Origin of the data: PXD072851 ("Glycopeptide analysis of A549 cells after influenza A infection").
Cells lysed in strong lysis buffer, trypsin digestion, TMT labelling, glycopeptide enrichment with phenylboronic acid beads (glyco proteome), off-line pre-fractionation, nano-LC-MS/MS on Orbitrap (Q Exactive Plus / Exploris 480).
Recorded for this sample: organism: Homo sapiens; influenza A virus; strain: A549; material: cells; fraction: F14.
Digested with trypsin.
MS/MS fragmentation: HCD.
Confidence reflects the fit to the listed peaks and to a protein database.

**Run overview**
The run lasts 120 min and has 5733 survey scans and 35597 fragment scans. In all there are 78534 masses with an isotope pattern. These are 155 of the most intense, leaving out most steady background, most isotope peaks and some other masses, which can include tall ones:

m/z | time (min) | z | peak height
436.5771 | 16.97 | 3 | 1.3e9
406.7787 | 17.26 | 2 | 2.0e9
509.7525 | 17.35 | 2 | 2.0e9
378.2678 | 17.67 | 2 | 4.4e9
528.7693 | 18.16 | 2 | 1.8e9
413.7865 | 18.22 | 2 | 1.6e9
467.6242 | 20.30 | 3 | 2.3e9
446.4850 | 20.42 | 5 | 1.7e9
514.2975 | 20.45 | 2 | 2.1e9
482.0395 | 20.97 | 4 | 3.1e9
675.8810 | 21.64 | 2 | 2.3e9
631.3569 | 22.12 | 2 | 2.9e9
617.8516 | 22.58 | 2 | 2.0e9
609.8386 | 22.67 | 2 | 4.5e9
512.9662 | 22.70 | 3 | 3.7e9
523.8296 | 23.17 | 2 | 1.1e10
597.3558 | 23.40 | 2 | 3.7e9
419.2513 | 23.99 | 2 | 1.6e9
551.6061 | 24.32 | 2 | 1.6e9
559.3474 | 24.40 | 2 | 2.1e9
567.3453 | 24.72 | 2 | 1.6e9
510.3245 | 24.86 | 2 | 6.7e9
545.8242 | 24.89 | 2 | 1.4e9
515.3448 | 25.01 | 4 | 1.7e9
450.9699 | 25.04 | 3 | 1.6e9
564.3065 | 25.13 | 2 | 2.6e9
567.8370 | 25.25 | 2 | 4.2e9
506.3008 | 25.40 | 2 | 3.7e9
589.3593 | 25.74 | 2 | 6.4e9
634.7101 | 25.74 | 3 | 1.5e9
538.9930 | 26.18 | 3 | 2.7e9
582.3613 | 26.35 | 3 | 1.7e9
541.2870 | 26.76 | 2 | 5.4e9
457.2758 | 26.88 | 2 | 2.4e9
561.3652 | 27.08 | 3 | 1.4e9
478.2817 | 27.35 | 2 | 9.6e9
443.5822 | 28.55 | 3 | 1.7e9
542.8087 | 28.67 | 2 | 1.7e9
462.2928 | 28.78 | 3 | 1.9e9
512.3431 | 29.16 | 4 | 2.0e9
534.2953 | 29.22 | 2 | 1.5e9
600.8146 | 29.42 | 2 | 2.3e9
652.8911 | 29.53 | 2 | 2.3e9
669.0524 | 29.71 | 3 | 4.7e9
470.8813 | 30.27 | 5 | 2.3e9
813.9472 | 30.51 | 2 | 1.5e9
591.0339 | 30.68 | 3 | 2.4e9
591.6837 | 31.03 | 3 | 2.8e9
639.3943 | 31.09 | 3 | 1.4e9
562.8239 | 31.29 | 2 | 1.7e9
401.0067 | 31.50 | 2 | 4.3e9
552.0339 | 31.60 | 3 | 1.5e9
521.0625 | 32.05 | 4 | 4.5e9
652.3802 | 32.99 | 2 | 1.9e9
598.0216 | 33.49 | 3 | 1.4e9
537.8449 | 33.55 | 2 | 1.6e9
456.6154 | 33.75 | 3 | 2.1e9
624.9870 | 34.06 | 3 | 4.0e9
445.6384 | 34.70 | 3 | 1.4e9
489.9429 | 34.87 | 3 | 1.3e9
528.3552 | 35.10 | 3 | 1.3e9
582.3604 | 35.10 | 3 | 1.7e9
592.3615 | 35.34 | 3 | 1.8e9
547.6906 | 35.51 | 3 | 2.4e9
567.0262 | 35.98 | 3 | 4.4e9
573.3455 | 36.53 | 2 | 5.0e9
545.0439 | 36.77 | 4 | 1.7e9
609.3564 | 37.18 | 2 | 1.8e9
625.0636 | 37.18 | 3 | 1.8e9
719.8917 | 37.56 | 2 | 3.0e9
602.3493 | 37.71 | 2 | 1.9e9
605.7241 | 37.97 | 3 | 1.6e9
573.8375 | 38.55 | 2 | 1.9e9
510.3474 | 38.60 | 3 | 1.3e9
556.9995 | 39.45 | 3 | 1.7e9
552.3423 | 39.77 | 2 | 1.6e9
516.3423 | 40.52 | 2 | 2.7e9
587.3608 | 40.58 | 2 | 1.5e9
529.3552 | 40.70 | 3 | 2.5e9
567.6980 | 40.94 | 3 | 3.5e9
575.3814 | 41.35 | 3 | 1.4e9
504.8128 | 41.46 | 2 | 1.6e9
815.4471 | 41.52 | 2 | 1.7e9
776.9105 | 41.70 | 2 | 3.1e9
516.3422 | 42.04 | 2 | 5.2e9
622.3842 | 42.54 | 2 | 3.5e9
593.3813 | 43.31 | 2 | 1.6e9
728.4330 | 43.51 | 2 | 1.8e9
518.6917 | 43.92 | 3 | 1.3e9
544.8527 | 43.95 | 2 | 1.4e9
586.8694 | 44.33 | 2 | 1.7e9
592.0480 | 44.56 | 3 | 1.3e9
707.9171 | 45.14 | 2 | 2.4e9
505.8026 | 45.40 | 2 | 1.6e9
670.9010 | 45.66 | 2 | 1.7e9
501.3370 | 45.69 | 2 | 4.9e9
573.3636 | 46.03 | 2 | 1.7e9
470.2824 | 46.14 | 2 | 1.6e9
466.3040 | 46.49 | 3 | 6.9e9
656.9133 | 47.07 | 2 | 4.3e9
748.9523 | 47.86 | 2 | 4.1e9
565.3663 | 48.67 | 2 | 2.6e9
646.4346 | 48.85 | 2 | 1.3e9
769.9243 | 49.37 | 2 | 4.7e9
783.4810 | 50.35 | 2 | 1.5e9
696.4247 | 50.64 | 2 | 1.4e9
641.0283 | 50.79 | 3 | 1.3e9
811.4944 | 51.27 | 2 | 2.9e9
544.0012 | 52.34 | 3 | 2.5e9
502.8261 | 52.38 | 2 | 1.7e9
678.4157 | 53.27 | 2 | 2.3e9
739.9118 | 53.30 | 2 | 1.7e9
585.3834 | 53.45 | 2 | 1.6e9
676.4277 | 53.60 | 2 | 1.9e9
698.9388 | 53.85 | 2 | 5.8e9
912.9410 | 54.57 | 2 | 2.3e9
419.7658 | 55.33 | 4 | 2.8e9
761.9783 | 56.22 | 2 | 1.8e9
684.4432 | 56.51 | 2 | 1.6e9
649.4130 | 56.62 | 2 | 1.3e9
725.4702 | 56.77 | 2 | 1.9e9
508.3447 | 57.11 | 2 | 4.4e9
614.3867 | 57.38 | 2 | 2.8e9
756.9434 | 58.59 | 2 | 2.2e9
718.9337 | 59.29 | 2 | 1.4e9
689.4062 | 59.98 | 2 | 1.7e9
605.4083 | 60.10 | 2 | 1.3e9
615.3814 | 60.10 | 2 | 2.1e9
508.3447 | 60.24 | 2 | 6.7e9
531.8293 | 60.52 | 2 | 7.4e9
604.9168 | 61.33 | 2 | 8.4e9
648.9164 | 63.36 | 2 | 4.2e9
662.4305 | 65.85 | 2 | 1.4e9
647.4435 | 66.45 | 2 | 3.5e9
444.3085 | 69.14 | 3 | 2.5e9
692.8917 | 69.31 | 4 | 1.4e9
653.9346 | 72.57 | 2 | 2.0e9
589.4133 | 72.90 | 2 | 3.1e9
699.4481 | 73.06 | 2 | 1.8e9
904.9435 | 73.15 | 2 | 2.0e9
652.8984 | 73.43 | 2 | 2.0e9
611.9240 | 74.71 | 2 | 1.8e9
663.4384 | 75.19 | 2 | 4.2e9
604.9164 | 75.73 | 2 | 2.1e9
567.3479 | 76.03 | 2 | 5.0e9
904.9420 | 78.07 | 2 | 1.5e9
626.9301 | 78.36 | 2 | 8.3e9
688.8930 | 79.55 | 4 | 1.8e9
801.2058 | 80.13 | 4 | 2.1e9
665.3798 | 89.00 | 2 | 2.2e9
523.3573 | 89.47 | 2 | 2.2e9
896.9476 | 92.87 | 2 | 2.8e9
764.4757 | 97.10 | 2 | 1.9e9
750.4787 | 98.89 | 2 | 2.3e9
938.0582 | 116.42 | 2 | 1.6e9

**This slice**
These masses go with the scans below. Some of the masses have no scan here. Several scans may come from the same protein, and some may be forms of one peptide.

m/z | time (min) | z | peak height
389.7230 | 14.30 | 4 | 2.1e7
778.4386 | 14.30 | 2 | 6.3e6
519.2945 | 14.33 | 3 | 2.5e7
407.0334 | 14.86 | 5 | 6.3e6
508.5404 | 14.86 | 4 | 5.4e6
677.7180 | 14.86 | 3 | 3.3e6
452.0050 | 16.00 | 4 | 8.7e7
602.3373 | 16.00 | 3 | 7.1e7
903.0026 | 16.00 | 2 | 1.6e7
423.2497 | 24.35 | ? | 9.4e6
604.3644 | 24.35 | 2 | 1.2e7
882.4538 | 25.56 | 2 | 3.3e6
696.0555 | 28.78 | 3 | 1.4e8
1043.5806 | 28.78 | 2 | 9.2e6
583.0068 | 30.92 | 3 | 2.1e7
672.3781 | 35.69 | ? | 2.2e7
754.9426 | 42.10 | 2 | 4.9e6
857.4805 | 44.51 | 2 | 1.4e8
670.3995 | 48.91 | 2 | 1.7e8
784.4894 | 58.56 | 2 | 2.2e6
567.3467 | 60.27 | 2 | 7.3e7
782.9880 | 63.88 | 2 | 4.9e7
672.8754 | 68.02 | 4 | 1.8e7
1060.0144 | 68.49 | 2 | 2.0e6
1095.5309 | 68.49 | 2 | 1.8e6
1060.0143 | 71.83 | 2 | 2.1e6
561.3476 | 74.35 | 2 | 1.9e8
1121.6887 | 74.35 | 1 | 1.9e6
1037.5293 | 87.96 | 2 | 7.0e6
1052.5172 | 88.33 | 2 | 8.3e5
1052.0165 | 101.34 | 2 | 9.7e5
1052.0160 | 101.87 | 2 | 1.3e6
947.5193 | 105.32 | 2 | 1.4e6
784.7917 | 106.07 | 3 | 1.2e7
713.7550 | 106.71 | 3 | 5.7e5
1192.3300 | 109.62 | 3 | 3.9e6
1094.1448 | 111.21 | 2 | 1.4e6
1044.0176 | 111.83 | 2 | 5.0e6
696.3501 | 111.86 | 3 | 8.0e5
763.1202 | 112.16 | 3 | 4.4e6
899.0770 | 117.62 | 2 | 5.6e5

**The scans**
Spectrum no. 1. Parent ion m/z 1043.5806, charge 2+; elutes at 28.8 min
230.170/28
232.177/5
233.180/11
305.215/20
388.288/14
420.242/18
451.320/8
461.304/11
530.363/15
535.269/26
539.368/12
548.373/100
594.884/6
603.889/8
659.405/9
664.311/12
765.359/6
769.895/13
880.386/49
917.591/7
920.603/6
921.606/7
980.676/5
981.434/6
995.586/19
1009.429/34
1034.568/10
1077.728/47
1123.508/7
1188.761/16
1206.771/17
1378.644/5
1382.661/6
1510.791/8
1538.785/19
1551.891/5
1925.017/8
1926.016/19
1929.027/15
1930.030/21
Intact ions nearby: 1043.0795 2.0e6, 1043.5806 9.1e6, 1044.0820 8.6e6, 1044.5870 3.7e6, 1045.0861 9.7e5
Candidates:
1. (+304.21)-DDETDEPK(+304.21)PK(+304.21) - 99%
Source protein: Cell division cycle and apoptosis regulator protein 1 (CCAR1, Q8IX12)
Peak identities: {"cleaved tag": 305.22, "b1": 420.24, "y1": 451.32, "y2-18": 530.36, "b2": 535.27, "y2": 548.37, "y5-18^2+": 594.88, "y5^2+": 603.89, "int(EPK(+304.21))": 659.41, "b3": 664.31, "b4": 765.36, "b8^2+": 769.90, "b5": 880.39, "y3": 980.68, "a6": 981.43, "b6": 1009.43, "parent-18^2+": 1034.57, "y4": 1077.73, "y5-18": 1188.76, "y5": 1206.77, "a8": 1510.79, "b8": 1538.79, "y8": 1551.89}

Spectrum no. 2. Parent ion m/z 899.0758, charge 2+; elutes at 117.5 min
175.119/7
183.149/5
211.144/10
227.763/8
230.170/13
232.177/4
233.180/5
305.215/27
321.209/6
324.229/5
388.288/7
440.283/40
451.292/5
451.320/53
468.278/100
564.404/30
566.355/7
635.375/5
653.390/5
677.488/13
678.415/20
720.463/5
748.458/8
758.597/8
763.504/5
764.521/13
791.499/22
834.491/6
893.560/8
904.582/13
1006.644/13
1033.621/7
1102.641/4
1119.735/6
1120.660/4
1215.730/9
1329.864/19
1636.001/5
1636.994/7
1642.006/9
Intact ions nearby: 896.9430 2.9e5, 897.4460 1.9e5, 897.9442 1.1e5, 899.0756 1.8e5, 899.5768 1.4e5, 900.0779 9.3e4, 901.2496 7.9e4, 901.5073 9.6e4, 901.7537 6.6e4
Candidates:
1. (+304.21)-YPLLLESIIK(+304.21) - 99%
Source protein: Rho guanine nucleotide exchange factor 11 (ARHGEF11, O15085)
Peak identities: {"int(PL-28)": 183.15, "int(PL)": 211.14, "cleaved tag": 305.22, "int(PLL)": 324.23, "a1": 440.28, "y1": 451.32, "b1": 468.28, "y2": 564.40, "int(PLLLE)": 566.36, "int(PLLLES)": 653.39, "y3": 677.49, "b3": 678.42, "a4": 763.50, "y4": 764.52, "b4": 791.50, "y5": 893.56, "b5": 904.58, "y6": 1006.64, "b6": 1033.62, "b7-18": 1102.64, "y7": 1119.74, "b7": 1120.66, "b8-18": 1215.73, "y9": 1329.86}

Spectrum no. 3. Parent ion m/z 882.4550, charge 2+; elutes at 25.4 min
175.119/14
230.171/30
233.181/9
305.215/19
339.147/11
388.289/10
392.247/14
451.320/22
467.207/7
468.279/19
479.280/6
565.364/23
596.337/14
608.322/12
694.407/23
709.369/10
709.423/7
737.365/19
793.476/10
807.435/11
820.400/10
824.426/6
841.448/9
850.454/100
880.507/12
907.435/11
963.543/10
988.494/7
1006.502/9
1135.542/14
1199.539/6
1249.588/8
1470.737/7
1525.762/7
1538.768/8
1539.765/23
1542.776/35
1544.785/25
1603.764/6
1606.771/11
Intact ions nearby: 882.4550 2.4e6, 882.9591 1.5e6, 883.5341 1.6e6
Candidates:
1. (+304.21)-SSEEM(+15.99)SVENK(+304.21) - 99%
Source protein: Serine/threonine-protein phosphatase 4 regulatory subunit 1 (PPP4R1, Q8TF05)
Peak identities: {"cleaved tag": 305.22, "b1": 392.25, "y1": 451.32, "b2": 479.28, "y2": 565.36, "b3": 608.32, "y3": 694.41, "a4": 709.37, "b4": 737.37, "y4": 793.48, "b5-64": 820.40, "parent-64^2+": 850.45, "y5": 880.51, "b6-64": 907.44, "y6-64": 963.54, "b7-64": 1006.50, "b8-64": 1135.54, "b8": 1199.54, "b9-64": 1249.59}

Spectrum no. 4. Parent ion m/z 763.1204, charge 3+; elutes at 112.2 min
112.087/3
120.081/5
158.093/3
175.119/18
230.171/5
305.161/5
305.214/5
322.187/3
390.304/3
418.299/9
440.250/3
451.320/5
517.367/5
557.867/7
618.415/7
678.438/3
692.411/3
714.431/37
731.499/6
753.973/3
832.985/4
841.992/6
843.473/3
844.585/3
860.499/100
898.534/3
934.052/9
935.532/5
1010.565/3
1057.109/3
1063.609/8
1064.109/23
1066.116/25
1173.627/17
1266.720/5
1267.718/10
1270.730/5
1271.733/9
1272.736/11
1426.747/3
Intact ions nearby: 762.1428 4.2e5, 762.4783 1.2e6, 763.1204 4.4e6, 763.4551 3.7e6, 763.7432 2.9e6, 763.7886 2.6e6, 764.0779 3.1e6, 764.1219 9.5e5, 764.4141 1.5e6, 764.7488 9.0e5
Candidates:
1. (+304.21)-LVTLLNRPTDPASLAVFR - 99%
Source protein: Vitamin K-dependent gamma-carboxylase (GGCX, P38435)
Peak identities: {"Imm-R-17": 112.09, "Imm-F": 120.08, "y1-17": 158.09, "y1": 175.12, "y2-17": 305.16, "cleaved tag": 305.21, "y2": 322.19, "a1": 390.30, "b1": 418.30, "int(PASLA)": 440.25, "b2": 517.37, "b7^2+": 557.87, "b3": 618.42, "y6": 692.41, "b10^2+": 714.43, "b4": 731.50, "b13-18^2+": 832.99, "b13^2+": 841.99, "y8-17": 843.47, "b5": 844.59, "y8": 860.50, "b14^2+": 898.53, "b15^2+": 934.05, "y17^2+": 935.53, "y11": 1173.63, "y13-17": 1426.75}

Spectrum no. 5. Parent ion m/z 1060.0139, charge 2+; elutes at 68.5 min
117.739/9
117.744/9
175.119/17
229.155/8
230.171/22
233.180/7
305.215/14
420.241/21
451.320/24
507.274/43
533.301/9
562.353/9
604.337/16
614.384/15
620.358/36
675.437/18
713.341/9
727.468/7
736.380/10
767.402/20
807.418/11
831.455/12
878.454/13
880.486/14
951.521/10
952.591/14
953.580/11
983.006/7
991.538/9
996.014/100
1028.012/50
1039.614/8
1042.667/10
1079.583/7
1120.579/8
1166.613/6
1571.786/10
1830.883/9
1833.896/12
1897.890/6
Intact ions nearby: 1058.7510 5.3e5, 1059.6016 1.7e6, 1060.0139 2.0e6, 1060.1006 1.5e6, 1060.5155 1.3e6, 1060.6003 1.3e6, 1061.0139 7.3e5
Candidates:
1. (+304.21)-DTSGAAALEM(+15.99)MSQAM(+15.99)IR - 30%
2. (+304.21)-DTSGAAALEM(+15.99)M(+15.99)SQAMIR - 30%
3. (+304.21)-DTSGAAALEMM(+15.99)SQAM(+15.99)IR - 30%
Source protein: RNA polymerase II-associated factor 1 homolog (PAF1, Q8N7H5)
Peak identities under the best match: {"y1": 175.12, "cleaved tag": 305.22, "b1": 420.24, "b5": 736.38, "b6": 807.42, "b7": 878.45, "b8": 991.54, "parent-64^2+": 1028.01, "b9": 1120.58}
Likely co-fragmented peptide: (+304.21)-NNAYLAQSPQLYK(+304.21), 2+, precursor 1059.61. Ions: y1 451.32, b2 533.30, b3 604.34, y2 614.38, y3 727.47, b4 767.40, b5 880.49, b6 951.52, y6 1039.61, b7 1079.58, b8 1166.61

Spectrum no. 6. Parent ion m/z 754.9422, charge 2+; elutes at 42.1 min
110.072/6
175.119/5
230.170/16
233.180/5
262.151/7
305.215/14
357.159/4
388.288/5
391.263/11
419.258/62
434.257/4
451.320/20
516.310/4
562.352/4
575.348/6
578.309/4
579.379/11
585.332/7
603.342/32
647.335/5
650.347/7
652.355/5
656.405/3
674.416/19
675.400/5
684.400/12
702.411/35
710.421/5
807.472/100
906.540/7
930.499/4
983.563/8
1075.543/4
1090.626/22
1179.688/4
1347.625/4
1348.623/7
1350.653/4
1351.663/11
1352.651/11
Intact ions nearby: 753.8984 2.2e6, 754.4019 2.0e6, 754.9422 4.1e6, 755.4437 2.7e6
Candidates:
1. (+304.21)-NPSVPMQK(+304.21) - 99%
Source protein: Glycylpeptide N-tetradecanoyltransferase 2 (NMT2, O60551)
Peak identities: {"cleaved tag": 305.22, "int(PMQ)": 357.16, "a1": 391.26, "b1": 419.26, "y1": 451.32, "b2": 516.31, "y2-17": 562.35, "a3": 575.35, "y2": 579.38, "b3-18": 585.33, "b3": 603.34, "a4": 674.42, "b4-18": 684.40, "b4": 702.41, "y3": 710.42, "y4": 807.47, "y5": 906.54, "b6": 930.50, "y7": 1090.63}

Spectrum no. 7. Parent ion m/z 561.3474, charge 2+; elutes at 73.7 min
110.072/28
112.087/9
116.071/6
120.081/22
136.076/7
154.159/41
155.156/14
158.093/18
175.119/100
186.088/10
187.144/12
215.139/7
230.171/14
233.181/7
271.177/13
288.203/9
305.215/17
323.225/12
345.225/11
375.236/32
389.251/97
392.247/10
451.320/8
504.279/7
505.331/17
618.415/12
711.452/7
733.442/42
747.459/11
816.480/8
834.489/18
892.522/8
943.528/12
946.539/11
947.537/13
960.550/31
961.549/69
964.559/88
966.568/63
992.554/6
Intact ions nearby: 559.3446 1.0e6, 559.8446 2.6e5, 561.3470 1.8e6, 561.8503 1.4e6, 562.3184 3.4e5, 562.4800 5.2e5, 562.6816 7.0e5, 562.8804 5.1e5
Candidates:
1. (+304.21)-SLLDTLR - 99%
Source protein: Serine/threonine-protein phosphatase 4 regulatory subunit 1 (PPP4R1, Q8TF05)
Peak identities: {"Imm-R-17": 112.09, "y1-17": 158.09, "y1": 175.12, "y2-17": 271.18, "y2": 288.20, "cleaved tag": 305.22, "y3": 389.25, "b1": 392.25, "y4": 504.28, "b2": 505.33, "b3": 618.42, "b4": 733.44, "b5-18": 816.48, "b5": 834.49}

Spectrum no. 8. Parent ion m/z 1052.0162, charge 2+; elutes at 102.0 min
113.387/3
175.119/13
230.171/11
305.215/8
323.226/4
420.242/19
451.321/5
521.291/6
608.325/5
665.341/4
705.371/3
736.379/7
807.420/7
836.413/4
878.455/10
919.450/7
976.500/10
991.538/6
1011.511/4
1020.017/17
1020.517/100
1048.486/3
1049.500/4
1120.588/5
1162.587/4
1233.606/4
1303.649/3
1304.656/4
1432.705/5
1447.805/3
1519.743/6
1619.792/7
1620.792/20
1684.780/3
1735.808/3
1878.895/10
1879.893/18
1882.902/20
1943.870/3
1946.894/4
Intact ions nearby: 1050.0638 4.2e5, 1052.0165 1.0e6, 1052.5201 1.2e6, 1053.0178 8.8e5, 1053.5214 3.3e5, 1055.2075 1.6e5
Candidates:
1. (+304.21)-DTSGAAALEM(+15.99)MSQAMIR - 90%
2. (+304.21)-DTSGAAALEMM(+15.99)SQAMIR - 5%
Source protein: RNA polymerase II-associated factor 1 homolog (PAF1, Q8N7H5)
Peak identities under the best match: {"y1": 175.12, "cleaved tag": 305.22, "b1": 420.24, "b2": 521.29, "b3": 608.33, "b4": 665.34, "y6": 705.37, "b5": 736.38, "b6": 807.42, "y7": 836.41, "b7": 878.46, "y8-64": 919.45, "b8": 991.54, "parent-64^2+": 1020.02, "y9-64": 1048.49, "b9": 1120.59, "y12-64": 1303.65, "y12-64 iso1": 1304.66, "y16-64": 1619.79, "b14-64": 1620.79, "b14": 1684.78}

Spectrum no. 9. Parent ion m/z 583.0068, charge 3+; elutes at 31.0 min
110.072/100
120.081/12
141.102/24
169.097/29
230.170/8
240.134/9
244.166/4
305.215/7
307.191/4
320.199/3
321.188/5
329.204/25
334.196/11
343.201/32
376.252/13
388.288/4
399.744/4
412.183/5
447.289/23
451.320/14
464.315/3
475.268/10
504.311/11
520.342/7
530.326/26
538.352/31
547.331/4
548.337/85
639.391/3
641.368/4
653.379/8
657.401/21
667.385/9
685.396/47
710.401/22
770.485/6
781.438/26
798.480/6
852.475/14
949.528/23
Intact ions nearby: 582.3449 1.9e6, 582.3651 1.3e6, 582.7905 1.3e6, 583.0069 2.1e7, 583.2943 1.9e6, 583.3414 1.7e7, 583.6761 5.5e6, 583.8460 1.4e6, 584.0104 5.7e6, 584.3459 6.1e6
Candidates:
1. (+304.21)-AATHIPAAGDSK(+304.21) - 99%
Source protein: Band 4.1-like protein 5 (EPB41L5, Q9HCM4)
Peak identities: {"Imm-H": 110.07, "int(PA-28)": 141.10, "int(PA)": 169.10, "int(PAA)": 240.13, "cleaved tag": 305.22, "b4-18^2+": 334.20, "b4^2+": 343.20, "b1": 376.25, "b5^2+": 399.74, "int(PAAGD)": 412.18, "b2": 447.29, "y1": 451.32, "y7^2+": 475.27, "a3": 520.34, "b3-18": 530.33, "y2": 538.35, "b3": 548.34, "y3": 653.38, "a4": 657.40, "b4-18": 667.39, "b4": 685.40, "y4": 710.40, "a5": 770.49, "y5": 781.44, "b5": 798.48, "y6": 852.48, "y7": 949.53}

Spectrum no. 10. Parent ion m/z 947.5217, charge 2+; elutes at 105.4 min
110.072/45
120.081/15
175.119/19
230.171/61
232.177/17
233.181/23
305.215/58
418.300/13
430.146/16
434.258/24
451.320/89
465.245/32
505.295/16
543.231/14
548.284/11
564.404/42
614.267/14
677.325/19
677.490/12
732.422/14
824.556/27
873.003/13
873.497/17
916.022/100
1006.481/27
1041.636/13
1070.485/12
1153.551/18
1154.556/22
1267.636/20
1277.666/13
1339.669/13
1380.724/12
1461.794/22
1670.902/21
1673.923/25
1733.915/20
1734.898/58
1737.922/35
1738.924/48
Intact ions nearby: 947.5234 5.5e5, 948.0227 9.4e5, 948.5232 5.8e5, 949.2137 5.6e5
Candidates:
1. (+304.21)-C(+57.02)M(+15.99)Q(+0.98)LTDFILK(+304.21) - 90%
Source protein: Large ribosomal subunit protein eL14 (RPL14, P50914)
Peak identities: {"Imm-F": 120.08, "cleaved tag": 305.22, "y1": 451.32, "b1": 465.25, "b2-64": 548.28, "y2": 564.40, "b3-64": 677.33, "y3": 677.49, "y4": 824.56, "b6-64": 1006.48, "b6": 1070.49, "b7-64": 1153.55, "b7-64 iso1": 1154.56}

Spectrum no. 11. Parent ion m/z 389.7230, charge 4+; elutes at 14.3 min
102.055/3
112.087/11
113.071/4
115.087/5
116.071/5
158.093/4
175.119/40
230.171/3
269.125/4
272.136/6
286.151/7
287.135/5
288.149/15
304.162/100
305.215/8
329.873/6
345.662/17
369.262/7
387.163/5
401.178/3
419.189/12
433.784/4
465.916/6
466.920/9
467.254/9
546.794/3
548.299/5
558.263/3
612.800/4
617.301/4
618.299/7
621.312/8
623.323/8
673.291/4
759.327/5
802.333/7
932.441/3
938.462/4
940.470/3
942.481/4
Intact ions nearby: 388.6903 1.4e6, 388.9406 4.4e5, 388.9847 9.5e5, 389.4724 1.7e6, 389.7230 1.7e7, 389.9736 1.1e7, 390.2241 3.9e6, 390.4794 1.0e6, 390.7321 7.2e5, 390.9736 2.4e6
Candidates:
1. (+304.21)-K(+304.21)EDRDER - 99%
Source protein: Cell division cycle and apoptosis regulator protein 1 (CCAR1, Q8IX12)
Peak identities: {"Imm-E": 102.06, "Imm-R-17": 112.09, "y1-17": 158.09, "y1": 175.12, "int(DR)": 272.14, "y2-18": 286.15, "y2-17": 287.14, "y4^2+": 288.15, "y2": 304.16, "cleaved tag": 305.22, "y5^2+": 345.66, "b1^2+": 369.26, "int(DRD)": 387.16, "y3-18": 401.18, "y3": 419.19, "b2^2+": 433.78, "y4-17": 558.26, "y5-17": 673.29, "y6-17": 802.33}

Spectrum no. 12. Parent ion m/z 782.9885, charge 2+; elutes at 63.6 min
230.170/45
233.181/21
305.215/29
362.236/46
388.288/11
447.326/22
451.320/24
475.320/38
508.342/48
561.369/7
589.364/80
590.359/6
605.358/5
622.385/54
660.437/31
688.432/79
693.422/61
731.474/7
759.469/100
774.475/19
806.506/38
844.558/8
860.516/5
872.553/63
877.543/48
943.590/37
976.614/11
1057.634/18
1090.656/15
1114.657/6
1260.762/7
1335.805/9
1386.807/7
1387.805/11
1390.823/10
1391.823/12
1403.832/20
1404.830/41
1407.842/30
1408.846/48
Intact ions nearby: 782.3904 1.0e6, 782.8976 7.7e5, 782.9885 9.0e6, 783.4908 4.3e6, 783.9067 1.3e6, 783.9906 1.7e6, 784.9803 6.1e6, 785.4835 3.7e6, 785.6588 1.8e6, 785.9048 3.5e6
Candidates:
1. (+304.21)-GINVALANGK(+304.21) - 99%
Source protein: Protein FAM3C (FAM3C, Q92520)
Peak identities: {"cleaved tag": 305.22, "b1": 362.24, "a2": 447.33, "y1": 451.32, "b2": 475.32, "y2": 508.34, "a3": 561.37, "b3": 589.36, "y3-17": 605.36, "y3": 622.39, "a4": 660.44, "b4": 688.43, "y4": 693.42, "a5": 731.47, "b5": 759.47, "parent-17^2+": 774.48, "y5": 806.51, "a6": 844.56, "y6-17": 860.52, "b6": 872.55, "y6": 877.54, "b7": 943.59, "y7": 976.61, "b8": 1057.63, "y8": 1090.66, "b9": 1114.66}

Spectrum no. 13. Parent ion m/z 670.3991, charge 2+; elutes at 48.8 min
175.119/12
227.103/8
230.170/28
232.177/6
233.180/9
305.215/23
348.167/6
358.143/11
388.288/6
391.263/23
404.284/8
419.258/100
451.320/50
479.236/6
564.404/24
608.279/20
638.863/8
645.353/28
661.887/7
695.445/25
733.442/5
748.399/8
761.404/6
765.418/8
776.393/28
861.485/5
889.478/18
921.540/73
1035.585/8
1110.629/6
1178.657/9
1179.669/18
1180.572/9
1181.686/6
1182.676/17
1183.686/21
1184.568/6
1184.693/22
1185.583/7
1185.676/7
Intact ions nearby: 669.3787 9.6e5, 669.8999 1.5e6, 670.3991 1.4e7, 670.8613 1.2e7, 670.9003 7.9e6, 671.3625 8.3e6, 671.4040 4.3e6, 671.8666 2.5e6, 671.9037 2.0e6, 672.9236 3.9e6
Candidates: unassigned

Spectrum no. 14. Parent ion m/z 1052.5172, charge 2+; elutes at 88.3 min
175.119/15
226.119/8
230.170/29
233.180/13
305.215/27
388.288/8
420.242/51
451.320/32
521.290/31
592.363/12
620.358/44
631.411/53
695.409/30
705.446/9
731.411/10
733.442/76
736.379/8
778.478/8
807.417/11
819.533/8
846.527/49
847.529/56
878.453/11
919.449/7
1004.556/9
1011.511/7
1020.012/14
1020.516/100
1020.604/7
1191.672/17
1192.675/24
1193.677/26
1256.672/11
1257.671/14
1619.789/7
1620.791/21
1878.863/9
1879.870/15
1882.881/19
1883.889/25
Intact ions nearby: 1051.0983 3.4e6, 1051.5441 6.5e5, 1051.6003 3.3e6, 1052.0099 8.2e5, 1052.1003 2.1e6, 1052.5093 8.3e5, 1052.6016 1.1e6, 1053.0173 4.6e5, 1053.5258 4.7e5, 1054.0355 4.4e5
Candidates:
1. (+304.21)-DTSGAAALEM(+15.99)MSQAMIR picked at isotope +1 - 35%
2. (+304.21)-DTSGAAALEMM(+15.99)SQAMIR picked at isotope +1 - 30%
3. (+304.21)-DTSGAAALEMMSQAM(+15.99)IR picked at isotope +1 - 25%
Source protein: RNA polymerase II-associated factor 1 homolog (PAF1, Q8N7H5)
Peak identities under the best match: {"y1": 175.12, "cleaved tag": 305.22, "b1": 420.24, "b2": 521.29, "b5": 736.38, "b6": 807.42, "b7": 878.45, "y8-64": 919.45, "parent-64^2+": 1020.01, "parent-64^2+ iso1": 1020.52, "y16-64": 1619.79, "b14-64": 1620.79}

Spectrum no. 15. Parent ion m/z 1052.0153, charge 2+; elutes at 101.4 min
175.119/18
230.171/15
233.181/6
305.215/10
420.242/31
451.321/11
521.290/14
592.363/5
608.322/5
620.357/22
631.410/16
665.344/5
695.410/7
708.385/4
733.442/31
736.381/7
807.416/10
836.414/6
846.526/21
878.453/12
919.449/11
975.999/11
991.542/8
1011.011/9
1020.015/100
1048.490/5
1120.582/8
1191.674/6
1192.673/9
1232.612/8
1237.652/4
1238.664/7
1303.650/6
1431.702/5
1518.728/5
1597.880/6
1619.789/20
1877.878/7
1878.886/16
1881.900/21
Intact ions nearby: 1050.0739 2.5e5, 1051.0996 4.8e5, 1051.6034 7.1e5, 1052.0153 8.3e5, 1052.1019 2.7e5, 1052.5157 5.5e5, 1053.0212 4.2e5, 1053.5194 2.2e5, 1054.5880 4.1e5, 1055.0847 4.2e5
Same precursor as scan 8. The peaks in common include scan 8's b4, b5, b6, b7, b8, b9, y1 and y7.
Candidates:
1. (+304.21)-DTSGAAALEM(+15.99)MSQAMIR - 85%
2. (+304.21)-DTSGAAALEMM(+15.99)SQAMIR - 5%
Source protein: RNA polymerase II-associated factor 1 homolog (PAF1, Q8N7H5)
Peak identities under the best match: {"y1": 175.12, "cleaved tag": 305.22, "b1": 420.24, "b2": 521.29, "b3": 608.32, "b4": 665.34, "a5": 708.39, "b5": 736.38, "b6": 807.42, "y7": 836.41, "b7": 878.45, "y8-64": 919.45, "b8": 991.54, "parent-64^2+": 1020.02, "y9-64": 1048.49, "b9": 1120.58, "y11-64": 1232.61, "y12-64": 1303.65, "y14-64": 1431.70, "y16-64": 1619.79}
Likely co-fragmented peptide: (+304.21)-DTVLLPQTSFPM(+15.99)K(+304.21), 2+, precursor 1051.10. Ions: y1 451.32, b3 620.36, y3 695.41, b4 733.44, b5 846.53

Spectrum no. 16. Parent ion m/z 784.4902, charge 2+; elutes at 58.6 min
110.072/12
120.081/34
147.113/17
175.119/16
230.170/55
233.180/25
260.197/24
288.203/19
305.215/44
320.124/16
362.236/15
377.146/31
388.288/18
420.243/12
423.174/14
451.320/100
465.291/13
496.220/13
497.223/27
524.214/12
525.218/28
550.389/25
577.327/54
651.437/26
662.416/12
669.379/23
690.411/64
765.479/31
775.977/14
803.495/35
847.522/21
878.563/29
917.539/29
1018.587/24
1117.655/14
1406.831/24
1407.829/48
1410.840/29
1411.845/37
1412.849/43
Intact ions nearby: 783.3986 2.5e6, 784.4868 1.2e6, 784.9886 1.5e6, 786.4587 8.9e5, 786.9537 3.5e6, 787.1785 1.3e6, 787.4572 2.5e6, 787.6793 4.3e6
Candidates:
1. (+304.21)-GSGAILNTVK(+304.21) - 99%
Source protein: DENN domain-containing protein 1A (DENND1A, Q8TEH3)
Peak identities: {"cleaved tag": 305.22, "b1": 362.24, "y1": 451.32, "y2": 550.39, "b4": 577.33, "y3": 651.44, "a5": 662.42, "b5": 690.41, "y4": 765.48, "parent-17^2+": 775.98, "b6": 803.50, "y5": 878.56, "b7": 917.54, "b8": 1018.59, "b9": 1117.66}

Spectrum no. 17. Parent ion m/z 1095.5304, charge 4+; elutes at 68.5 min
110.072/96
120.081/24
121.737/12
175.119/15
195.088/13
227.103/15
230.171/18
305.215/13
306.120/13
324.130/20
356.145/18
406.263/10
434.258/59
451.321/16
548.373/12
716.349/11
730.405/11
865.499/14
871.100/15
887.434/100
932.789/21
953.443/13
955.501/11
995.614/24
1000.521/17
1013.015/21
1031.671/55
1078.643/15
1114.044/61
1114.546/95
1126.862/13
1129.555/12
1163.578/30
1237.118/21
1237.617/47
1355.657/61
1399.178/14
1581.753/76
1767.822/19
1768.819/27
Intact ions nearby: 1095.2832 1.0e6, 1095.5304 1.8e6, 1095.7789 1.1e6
Candidates:
1. (+304.21)-EPAQQGPTPSRVELDDSDVFHGEPEPEELPGGTGSQQR picked at isotope +2 - 90%
Source protein: Rho guanine nucleotide exchange factor 11 (ARHGEF11, O15085)
Peak identities: {"Imm-H": 110.07, "Imm-F": 120.08, "y1": 175.12, "int(HG)": 195.09, "int(EP)": 227.10, "cleaved tag": 305.22, "int(HGE-18)": 306.12, "int(HGE)": 324.13, "int(EPE)": 356.15, "a1": 406.26, "b1": 434.26, "b4": 730.41, "y9": 887.43, "b23^3+": 932.79, "b15^2+": 955.50, "y10": 1000.52, "b16^2+": 1013.02, "b18^2+": 1114.04, "b18^2+ iso1": 1114.55, "y11": 1129.56, "b19^2+": 1163.58, "b20^2+": 1237.12, "b20^2+ iso1": 1237.62, "y13": 1355.66, "y15": 1581.75, "y17": 1767.82, "y17 iso1": 1768.82}

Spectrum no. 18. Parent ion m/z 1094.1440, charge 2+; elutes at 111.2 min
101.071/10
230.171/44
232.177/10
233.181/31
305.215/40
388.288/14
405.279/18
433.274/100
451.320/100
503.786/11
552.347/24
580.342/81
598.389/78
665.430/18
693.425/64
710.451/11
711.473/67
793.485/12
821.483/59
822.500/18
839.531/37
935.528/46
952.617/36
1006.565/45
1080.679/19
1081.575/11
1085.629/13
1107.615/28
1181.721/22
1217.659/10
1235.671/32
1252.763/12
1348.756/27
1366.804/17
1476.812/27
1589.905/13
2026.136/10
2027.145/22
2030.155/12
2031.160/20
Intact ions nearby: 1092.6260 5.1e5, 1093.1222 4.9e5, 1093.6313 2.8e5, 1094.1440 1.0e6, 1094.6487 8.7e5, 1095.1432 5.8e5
Candidates:
1. (+304.21)-QFLQNATQLQLFK(+304.21) - 99%
Source protein: DENN domain-containing protein 1A (DENND1A, Q8TEH3)
Peak identities: {"Imm-Q": 101.07, "cleaved tag": 305.22, "a1": 405.28, "b1": 433.27, "y1": 451.32, "a2": 552.35, "b2": 580.34, "y2": 598.39, "a3": 665.43, "b3": 693.43, "y3": 711.47, "a4": 793.49, "b4": 821.48, "y4-17": 822.50, "y4": 839.53, "b5": 935.53, "y5": 952.62, "b6": 1006.57, "y6": 1080.68, "parent-17^2+": 1085.63, "b7": 1107.62, "y7": 1181.72, "b8-18": 1217.66, "b8": 1235.67, "y8": 1252.76, "b9": 1348.76, "y9": 1366.80, "b10": 1476.81, "b11": 1589.91}

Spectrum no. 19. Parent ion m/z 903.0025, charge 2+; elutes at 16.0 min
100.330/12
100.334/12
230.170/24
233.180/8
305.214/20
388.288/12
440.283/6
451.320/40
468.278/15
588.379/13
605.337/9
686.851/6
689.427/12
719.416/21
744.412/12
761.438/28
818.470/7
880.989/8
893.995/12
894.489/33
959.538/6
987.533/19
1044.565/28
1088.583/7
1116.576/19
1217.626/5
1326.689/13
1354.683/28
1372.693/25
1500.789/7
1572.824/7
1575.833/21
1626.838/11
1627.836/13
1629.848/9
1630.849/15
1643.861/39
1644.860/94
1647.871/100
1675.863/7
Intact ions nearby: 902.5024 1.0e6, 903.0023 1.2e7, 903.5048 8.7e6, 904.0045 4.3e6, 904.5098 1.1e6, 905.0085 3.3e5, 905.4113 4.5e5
Candidates:
1. (+304.21)-YHRPEETHK(+304.21) - 99%
Source protein: Cell division cycle and apoptosis regulator protein 1 (CCAR1, Q8IX12)
Peak identities: {"cleaved tag": 305.21, "a1": 440.28, "y1": 451.32, "b1": 468.28, "y2": 588.38, "b2": 605.34, "y3": 689.43, "b3-17": 744.41, "b3": 761.44, "y4": 818.47, "parent-18^2+": 894.00, "parent-17^2+": 894.49, "a5": 959.54, "b5": 987.53, "y6": 1044.57, "a6": 1088.58, "b6": 1116.58, "b7": 1217.63, "a8": 1326.69, "b8": 1354.68}

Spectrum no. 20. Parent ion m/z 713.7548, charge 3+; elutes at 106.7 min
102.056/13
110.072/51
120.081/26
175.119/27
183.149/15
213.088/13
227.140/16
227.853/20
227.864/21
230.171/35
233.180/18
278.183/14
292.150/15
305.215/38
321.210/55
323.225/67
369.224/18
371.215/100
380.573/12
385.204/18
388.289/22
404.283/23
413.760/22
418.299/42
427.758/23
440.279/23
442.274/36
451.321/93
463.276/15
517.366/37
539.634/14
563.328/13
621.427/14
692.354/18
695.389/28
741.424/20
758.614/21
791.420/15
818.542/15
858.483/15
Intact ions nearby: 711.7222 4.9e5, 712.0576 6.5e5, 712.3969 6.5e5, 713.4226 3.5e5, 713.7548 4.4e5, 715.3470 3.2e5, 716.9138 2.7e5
Candidates: unknown

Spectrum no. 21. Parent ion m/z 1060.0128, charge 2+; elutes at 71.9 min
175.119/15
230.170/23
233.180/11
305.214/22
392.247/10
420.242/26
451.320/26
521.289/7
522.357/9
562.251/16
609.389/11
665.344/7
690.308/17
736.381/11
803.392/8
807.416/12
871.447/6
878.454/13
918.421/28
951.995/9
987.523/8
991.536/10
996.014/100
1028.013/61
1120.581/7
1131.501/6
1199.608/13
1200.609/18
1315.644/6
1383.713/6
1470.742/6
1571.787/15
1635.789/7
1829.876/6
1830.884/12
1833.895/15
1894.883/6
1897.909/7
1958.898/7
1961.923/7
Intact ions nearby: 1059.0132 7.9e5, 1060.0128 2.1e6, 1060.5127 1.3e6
Candidates:
1. (+304.21)-DTSGAAALEM(+15.99)M(+15.99)SQAMIR - 35%
2. (+304.21)-DTSGAAALEM(+15.99)MSQAM(+15.99)IR - 35%
3. (+304.21)-DTSGAAALEMM(+15.99)SQAM(+15.99)IR - 30%
Source protein: RNA polymerase II-associated factor 1 homolog (PAF1, Q8N7H5)
Peak identities under the best match: {"y1": 175.12, "cleaved tag": 305.21, "a1": 392.25, "b1": 420.24, "b2": 521.29, "b4": 665.34, "b5": 736.38, "b6": 807.42, "b7": 878.45, "b8": 991.54, "parent-64^2+": 1028.01, "b9": 1120.58, "y16-64": 1635.79}

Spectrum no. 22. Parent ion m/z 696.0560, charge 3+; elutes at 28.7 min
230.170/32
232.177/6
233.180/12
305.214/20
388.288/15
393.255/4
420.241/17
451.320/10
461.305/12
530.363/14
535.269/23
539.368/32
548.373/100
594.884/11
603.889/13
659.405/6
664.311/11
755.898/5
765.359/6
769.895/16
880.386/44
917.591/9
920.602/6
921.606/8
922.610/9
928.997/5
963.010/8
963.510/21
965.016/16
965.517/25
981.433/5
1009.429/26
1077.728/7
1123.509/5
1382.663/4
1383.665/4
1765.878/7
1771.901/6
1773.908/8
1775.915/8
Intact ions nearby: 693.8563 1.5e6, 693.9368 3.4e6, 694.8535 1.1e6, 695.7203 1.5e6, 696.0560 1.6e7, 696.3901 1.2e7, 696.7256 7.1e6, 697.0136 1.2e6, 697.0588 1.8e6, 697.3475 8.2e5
Same neutral mass as scan 1, in a different charge state and at about the same time. Recurring here: that scan's b4, b5, b6, b8^2+, y1, y2, y4 and y5^2+.
Candidates:
1. (+304.21)-DDETDEPK(+304.21)PK(+304.21) - 99%
Source protein: Cell division cycle and apoptosis regulator protein 1 (CCAR1, Q8IX12)
Peak identities: {"cleaved tag": 305.21, "b1": 420.24, "y1": 451.32, "y2-18": 530.36, "b2": 535.27, "y4^2+": 539.37, "y2": 548.37, "y5-18^2+": 594.88, "y5^2+": 603.89, "int(EPK(+304.21))": 659.41, "b3": 664.31, "b4": 765.36, "b8^2+": 769.90, "b5": 880.39, "a6": 981.43, "b6": 1009.43, "y4": 1077.73}

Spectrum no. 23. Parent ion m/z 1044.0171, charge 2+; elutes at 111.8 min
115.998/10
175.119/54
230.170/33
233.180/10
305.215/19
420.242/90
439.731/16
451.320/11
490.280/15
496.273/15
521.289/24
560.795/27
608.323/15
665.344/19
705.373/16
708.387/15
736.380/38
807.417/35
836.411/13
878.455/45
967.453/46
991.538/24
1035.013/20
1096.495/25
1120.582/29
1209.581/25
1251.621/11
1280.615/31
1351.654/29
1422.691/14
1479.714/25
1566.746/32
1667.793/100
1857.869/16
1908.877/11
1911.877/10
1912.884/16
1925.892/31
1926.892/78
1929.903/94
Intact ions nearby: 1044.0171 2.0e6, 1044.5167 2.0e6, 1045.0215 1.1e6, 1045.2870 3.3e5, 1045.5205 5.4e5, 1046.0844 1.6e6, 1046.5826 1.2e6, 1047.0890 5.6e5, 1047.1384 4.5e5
Against scan 15, this peptide measures about 16.00 Da lighter. The peaks in common include scan 15's b4, b5, b6, b7, b8, b9, y1 and y7.
Candidates:
1. (+304.21)-DTSGAAALEMMSQAMIR - 99%
Source protein: RNA polymerase II-associated factor 1 homolog (PAF1, Q8N7H5)
Peak identities: {"y1": 175.12, "cleaved tag": 305.22, "b1": 420.24, "y4": 490.28, "b2": 521.29, "b3": 608.32, "b4": 665.34, "y6": 705.37, "a5": 708.39, "b5": 736.38, "b6": 807.42, "y7": 836.41, "b7": 878.46, "y8": 967.45, "b8": 991.54, "parent-18^2+": 1035.01, "y9": 1096.50, "b9": 1120.58, "y10": 1209.58, "b10": 1251.62, "y11": 1280.62, "y12": 1351.65, "y13": 1422.69, "y14": 1479.71, "y15": 1566.75, "y16": 1667.79}

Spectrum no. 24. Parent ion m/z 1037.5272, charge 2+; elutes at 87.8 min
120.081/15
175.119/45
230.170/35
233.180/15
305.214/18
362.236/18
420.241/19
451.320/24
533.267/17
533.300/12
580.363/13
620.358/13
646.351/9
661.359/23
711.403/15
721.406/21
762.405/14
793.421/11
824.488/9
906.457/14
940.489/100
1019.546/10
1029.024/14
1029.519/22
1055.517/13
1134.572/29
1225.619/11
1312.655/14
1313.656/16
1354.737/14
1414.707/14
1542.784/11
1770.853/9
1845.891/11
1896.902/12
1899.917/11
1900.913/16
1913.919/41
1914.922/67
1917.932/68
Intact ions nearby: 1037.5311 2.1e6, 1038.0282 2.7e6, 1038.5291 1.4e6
Candidates:
1. (+304.21)-GGNQTSGIDFFITQER - 99%
Source protein: Nonsense-mediated mRNA decay factor SMG9 (SMG9, Q9H0W8)
Peak identities: {"Imm-F": 120.08, "y1": 175.12, "cleaved tag": 305.21, "b1": 362.24, "y4": 533.27, "b3": 533.30, "y5": 646.35, "b4": 661.36, "b5": 762.41, "y6": 793.42, "b7": 906.46, "y7": 940.49, "b8": 1019.55, "parent-17^2+": 1029.02, "parent-17^2+ iso1": 1029.52, "y8": 1055.52, "b9": 1134.57, "y10": 1225.62, "y11": 1312.66, "y11 iso1": 1313.66}
Likely co-fragmented peptide: (+304.21)-DLSTPAQYALMEK(+304.21), 2+, precursor 1038.07. Ions: y1 451.32, y2 580.36, b3 620.36, y3 711.40, b4 721.41, y4 824.49, y9 1354.74

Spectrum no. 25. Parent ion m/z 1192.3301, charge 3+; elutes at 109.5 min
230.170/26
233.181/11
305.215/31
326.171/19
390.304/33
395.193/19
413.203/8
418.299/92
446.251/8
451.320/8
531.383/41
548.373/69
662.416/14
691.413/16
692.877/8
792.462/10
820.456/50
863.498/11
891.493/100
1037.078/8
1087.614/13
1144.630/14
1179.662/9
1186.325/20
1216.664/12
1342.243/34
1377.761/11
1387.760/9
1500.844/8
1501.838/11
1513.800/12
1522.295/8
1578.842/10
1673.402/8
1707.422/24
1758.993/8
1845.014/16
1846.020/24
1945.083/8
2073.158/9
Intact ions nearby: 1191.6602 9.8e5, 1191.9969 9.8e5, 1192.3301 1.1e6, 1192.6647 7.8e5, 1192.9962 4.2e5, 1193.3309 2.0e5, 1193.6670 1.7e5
Candidates:
1. (+304.21)-ILC(+57.02)EAPVESVVQ(+0.98)VSGTVISRPAGQENPK(+304.21) picked at isotope +1 - 60%
2. (+304.21)-ILC(+57.02)EAPVESVVQVSGTVISRPAGQENPK(+304.21) picked at isotope +2 - 25%
Source protein: Aspartate--tRNA ligase, mitochondrial (DARS2, Q6PI48)
Peak identities under the best match: {"cleaved tag": 305.22, "int(PVE)": 326.17, "a1": 390.30, "int(PVES)": 413.20, "b1": 418.30, "y1": 451.32, "b2": 531.38, "y2": 548.37, "y3": 662.42, "b3": 691.41, "a4": 792.46, "b4": 820.46, "a5": 863.50, "b5": 891.49, "y17^2+": 1037.08, "b7": 1087.61, "y8": 1144.63, "y20^2+": 1179.66, "parent-17^3+": 1186.33, "b8": 1216.66, "y23^2+": 1342.24, "y24^2+": 1377.76, "y10": 1387.76, "y11": 1500.84, "b11": 1501.84, "b26^2+": 1513.80, "y26^2+": 1522.30, "y27^2+": 1578.84, "y15": 1845.01, "y15 iso1": 1846.02}

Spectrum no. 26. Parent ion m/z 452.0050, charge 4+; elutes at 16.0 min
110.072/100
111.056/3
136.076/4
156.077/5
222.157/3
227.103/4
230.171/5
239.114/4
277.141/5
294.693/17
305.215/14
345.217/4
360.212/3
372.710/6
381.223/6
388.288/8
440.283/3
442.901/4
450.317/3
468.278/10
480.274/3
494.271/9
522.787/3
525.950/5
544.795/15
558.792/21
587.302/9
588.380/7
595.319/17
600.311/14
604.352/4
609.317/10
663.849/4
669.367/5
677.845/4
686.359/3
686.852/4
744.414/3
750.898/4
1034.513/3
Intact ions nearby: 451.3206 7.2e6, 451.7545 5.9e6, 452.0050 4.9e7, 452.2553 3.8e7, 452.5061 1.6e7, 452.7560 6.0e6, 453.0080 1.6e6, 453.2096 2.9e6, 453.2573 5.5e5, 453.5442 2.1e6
Candidates:
1. (+304.21)-YHRPEETHK(+304.21) - 99%
Source protein: Cell division cycle and apoptosis regulator protein 1 (CCAR1, Q8IX12)
Peak identities: {"Imm-H": 110.07, "Imm-Y": 136.08, "int(PE)": 227.10, "int(TH)": 239.11, "y2^2+": 294.69, "cleaved tag": 305.22, "y3^2+": 345.22, "b3-17^2+": 372.71, "b3^2+": 381.22, "a1": 440.28, "b1": 468.28, "b5^2+": 494.27, "y6^2+": 522.79, "b6^2+": 558.79, "y2": 588.38, "b7-18^2+": 600.31, "b7^2+": 609.32, "y8^2+": 669.37, "b8^2+": 677.85, "b3-17": 744.41}

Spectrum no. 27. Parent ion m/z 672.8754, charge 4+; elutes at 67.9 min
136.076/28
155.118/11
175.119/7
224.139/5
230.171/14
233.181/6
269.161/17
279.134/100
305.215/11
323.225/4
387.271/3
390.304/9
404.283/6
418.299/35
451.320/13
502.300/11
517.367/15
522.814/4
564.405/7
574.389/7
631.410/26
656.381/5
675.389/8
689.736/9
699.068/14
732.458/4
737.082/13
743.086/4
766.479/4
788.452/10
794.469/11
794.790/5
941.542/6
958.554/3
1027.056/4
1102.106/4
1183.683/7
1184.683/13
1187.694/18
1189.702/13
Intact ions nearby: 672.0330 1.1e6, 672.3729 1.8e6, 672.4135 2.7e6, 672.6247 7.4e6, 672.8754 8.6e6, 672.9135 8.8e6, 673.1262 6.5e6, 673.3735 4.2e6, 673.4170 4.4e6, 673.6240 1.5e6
Candidates: none found

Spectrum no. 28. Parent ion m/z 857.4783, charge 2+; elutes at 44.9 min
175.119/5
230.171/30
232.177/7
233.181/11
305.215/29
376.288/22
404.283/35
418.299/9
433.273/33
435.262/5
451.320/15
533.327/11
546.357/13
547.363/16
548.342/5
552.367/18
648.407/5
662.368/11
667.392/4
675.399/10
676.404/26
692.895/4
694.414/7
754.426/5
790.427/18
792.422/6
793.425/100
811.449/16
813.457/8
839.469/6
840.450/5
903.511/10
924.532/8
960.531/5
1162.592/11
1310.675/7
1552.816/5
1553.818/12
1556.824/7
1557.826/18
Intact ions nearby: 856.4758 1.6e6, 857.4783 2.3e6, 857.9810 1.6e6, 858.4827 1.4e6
Candidates:
1. (+304.21)-VEEQLGSDTK(+304.21) - 99%
Source protein: Isoform 4 of Inhibitor of nuclear factor kappa-B kinase-interacting protein (IKBIP, Q70UQ0-4)
Peak identities: {"cleaved tag": 305.22, "a1": 376.29, "b1": 404.28, "y1": 451.32, "b2": 533.33, "y2": 552.37, "b3": 662.37, "y3": 667.39, "y4": 754.43, "b4": 790.43, "y5": 811.45, "b5": 903.51, "y6": 924.53, "b6": 960.53, "b8": 1162.59, "y9": 1310.68}

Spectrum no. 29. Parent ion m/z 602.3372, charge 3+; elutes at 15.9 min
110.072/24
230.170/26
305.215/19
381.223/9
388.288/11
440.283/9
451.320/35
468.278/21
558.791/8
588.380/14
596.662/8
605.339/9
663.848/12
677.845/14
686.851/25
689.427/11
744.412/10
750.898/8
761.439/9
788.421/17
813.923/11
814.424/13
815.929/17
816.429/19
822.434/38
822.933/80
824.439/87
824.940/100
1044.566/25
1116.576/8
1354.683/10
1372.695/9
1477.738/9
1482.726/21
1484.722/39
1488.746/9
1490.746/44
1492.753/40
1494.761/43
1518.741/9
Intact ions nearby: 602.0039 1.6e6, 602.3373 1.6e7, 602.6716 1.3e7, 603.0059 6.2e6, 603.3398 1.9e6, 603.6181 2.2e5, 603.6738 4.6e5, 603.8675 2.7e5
Same neutral mass as scan 19, at another charge and at about the same time. Recurring here: scan 19's b2, b3, b6, b8, y1, y2, y3 and y6.
Candidates:
1. (+304.21)-YHRPEETHK(+304.21) - 99%
Source protein: Cell division cycle and apoptosis regulator protein 1 (CCAR1, Q8IX12)
Peak identities: {"Imm-H": 110.07, "cleaved tag": 305.22, "b3^2+": 381.22, "a1": 440.28, "y1": 451.32, "b1": 468.28, "b6^2+": 558.79, "y2": 588.38, "parent-17^3+": 596.66, "b2": 605.34, "b8^2+": 677.85, "y3": 689.43, "b3-17": 744.41, "b3": 761.44, "y6": 1044.57, "b6": 1116.58, "b8": 1354.68}

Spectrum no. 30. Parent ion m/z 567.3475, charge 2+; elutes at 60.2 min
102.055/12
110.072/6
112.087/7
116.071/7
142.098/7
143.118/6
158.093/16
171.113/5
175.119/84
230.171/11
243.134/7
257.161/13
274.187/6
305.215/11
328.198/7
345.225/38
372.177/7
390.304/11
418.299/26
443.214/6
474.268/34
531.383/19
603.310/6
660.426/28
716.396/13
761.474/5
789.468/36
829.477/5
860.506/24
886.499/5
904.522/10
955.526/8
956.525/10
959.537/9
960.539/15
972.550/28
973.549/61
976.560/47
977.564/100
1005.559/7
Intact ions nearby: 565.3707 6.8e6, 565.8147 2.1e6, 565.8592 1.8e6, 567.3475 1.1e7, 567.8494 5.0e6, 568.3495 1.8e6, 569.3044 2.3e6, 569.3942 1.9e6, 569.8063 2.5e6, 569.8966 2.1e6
Candidates:
1. (+304.21)-LLEEAVR - 99%
Source protein: Rho guanine nucleotide exchange factor 11 (ARHGEF11, O15085) (or a close relative)
Peak identities: {"Imm-E": 102.06, "Imm-R-17": 112.09, "int(AV-28)": 143.12, "y1-17": 158.09, "int(AV)": 171.11, "y1": 175.12, "int(LE)": 243.13, "y2-17": 257.16, "y2": 274.19, "cleaved tag": 305.22, "y3-17": 328.20, "y3": 345.23, "int(LEE)": 372.18, "a1": 390.30, "b1": 418.30, "int(LEEA)": 443.21, "y4": 474.27, "b2": 531.38, "y5": 603.31, "b3": 660.43, "y6": 716.40, "a4": 761.47, "b4": 789.47, "b5": 860.51}

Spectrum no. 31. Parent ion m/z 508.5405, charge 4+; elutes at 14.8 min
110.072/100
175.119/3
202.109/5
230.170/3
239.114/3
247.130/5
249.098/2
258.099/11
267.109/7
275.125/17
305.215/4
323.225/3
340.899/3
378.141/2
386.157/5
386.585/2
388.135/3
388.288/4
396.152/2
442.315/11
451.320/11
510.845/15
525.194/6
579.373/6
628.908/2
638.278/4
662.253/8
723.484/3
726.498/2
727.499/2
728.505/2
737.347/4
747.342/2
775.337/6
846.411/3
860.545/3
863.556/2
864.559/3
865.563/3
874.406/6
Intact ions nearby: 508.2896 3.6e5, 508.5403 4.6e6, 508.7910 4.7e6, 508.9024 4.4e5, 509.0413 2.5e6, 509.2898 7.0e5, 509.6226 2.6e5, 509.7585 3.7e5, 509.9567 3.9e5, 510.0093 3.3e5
Candidates:
1. HHEEEIVHHK(+304.21)K(+304.21) - 99%
Source protein: ATPase inhibitor, mitochondrial (ATP5IF1, Q9UII2)
Peak identities: {"Imm-H": 110.07, "a2": 247.13, "b4^2+": 267.11, "b2": 275.13, "cleaved tag": 305.22, "y3^3+": 340.90, "int(HEE-18)": 378.14, "b3-18": 386.16, "y4^3+": 386.59, "int(EEE)": 388.14, "int(HEE)": 396.15, "y2^2+": 442.32, "y1": 451.32, "y3^2+": 510.85, "int(HEEE)": 525.19, "y4^2+": 579.37, "y5^2+": 628.91, "b5": 662.25, "a6": 747.34, "b6": 775.34, "a7": 846.41, "b7": 874.41}

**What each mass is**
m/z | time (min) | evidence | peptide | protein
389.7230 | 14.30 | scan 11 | (+304.21)-K(+304.21)EDRDER | CCAR1
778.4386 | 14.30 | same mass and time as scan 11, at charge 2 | (+304.21)-K(+304.21)EDRDER | CCAR1
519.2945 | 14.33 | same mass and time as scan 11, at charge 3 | (+304.21)-K(+304.21)EDRDER | CCAR1
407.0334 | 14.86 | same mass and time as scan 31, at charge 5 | HHEEEIVHHK(+304.21)K(+304.21) | ATP5IF1
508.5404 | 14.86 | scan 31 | HHEEEIVHHK(+304.21)K(+304.21) | ATP5IF1
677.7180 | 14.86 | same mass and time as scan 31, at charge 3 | HHEEEIVHHK(+304.21)K(+304.21) | ATP5IF1
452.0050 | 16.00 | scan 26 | (+304.21)-YHRPEETHK(+304.21) | CCAR1
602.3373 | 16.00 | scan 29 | (+304.21)-YHRPEETHK(+304.21) | CCAR1
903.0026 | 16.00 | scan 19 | (+304.21)-YHRPEETHK(+304.21) | CCAR1
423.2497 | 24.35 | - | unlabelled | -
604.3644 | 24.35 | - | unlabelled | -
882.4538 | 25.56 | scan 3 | (+304.21)-SSEEM(+15.99)SVENK(+304.21) | PPP4R1
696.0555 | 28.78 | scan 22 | (+304.21)-DDETDEPK(+304.21)PK(+304.21) | CCAR1
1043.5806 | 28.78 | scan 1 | (+304.21)-DDETDEPK(+304.21)PK(+304.21) | CCAR1
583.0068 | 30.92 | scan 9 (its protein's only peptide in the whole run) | (+304.21)-AATHIPAAGDSK(+304.21) | EPB41L5 (rests on one peptide)
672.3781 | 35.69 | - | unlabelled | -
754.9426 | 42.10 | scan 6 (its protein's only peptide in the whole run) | (+304.21)-NPSVPMQK(+304.21) | NMT2 (rests on one peptide)
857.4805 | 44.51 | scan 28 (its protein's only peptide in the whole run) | (+304.21)-VEEQLGSDTK(+304.21) | IKBIP (rests on one peptide)
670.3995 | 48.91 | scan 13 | unlabelled | -
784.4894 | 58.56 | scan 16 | (+304.21)-GSGAILNTVK(+304.21) | DENND1A
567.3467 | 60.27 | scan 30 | (+304.21)-LLEEAVR | ARHGEF11 (or a close relative)
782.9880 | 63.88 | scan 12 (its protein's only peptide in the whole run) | (+304.21)-GINVALANGK(+304.21) | FAM3C (rests on one peptide)
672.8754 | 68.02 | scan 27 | unlabelled | -
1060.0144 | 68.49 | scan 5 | (+304.21)-DTSGAAALEM(+15.99)MSQAM(+15.99)IR (site uncertain) | PAF1
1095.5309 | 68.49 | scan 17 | (+304.21)-EPAQQGPTPSRVELDDSDVFHGEPEPEELPGGTGSQQR picked at isotope +2 | ARHGEF11
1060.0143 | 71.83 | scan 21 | (+304.21)-DTSGAAALEM(+15.99)M(+15.99)SQAMIR (site uncertain) | PAF1
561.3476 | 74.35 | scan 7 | (+304.21)-SLLDTLR | PPP4R1
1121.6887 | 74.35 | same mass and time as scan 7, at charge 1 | (+304.21)-SLLDTLR | PPP4R1
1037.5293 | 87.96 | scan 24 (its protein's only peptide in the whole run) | (+304.21)-GGNQTSGIDFFITQER | SMG9 (rests on one peptide)
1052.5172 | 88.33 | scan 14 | (+304.21)-DTSGAAALEM(+15.99)MSQAMIR picked at isotope +1 (site uncertain) | PAF1
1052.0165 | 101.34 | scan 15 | (+304.21)-DTSGAAALEM(+15.99)MSQAMIR (site uncertain) | PAF1
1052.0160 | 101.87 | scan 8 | (+304.21)-DTSGAAALEM(+15.99)MSQAMIR (site uncertain) | PAF1
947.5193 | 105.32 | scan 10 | (+304.21)-C(+57.02)M(+15.99)Q(+0.98)LTDFILK(+304.21) | RPL14
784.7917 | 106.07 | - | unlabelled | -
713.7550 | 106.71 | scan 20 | unlabelled | -
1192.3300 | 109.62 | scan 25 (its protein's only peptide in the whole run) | (+304.21)-ILC(+57.02)EAPVESVVQ(+0.98)VSGTVISRPAGQENPK(+304.21) picked at isotope +1 (uncertain) | DARS2 (rests on one peptide)
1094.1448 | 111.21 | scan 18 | (+304.21)-QFLQNATQLQLFK(+304.21) | DENND1A
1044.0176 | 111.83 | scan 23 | (+304.21)-DTSGAAALEMMSQAMIR | PAF1
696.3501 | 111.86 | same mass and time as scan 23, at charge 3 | (+304.21)-DTSGAAALEMMSQAMIR | PAF1
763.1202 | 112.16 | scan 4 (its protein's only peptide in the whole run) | (+304.21)-LVTLLNRPTDPASLAVFR | GGCX (rests on one peptide)
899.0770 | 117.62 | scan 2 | (+304.21)-YPLLLESIIK(+304.21) | ARHGEF11

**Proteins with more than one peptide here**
- Scans 1, 11, 19, 22, 26 and 29: 3 peptides of Cell division cycle and apoptosis regulator protein 1 (CCAR1, Q8IX12). These scans cover residues 550-558, 819-828 and 839-845 of its 1150 residues.
- Scans 2, 17 and 30: 3 peptides of Rho guanine nucleotide exchange factor 11 (ARHGEF11, O15085). These scans cover residues 885-894, 1073-1079 and 1101-1138 of its 1522 residues. 1 of the peptides could also come from a close relative.
- Scans 3 and 7: 2 peptides of Serine/threonine-protein phosphatase 4 regulatory subunit 1 (PPP4R1, Q8TF05). These scans cover residues 69-75 and 338-347 of its 950 residues.
- Scans 16 and 18: 2 peptides of DENN domain-containing protein 1A (DENND1A, Q8TEH3). These scans cover residues 353-365 and 411-420 of its 1009 residues.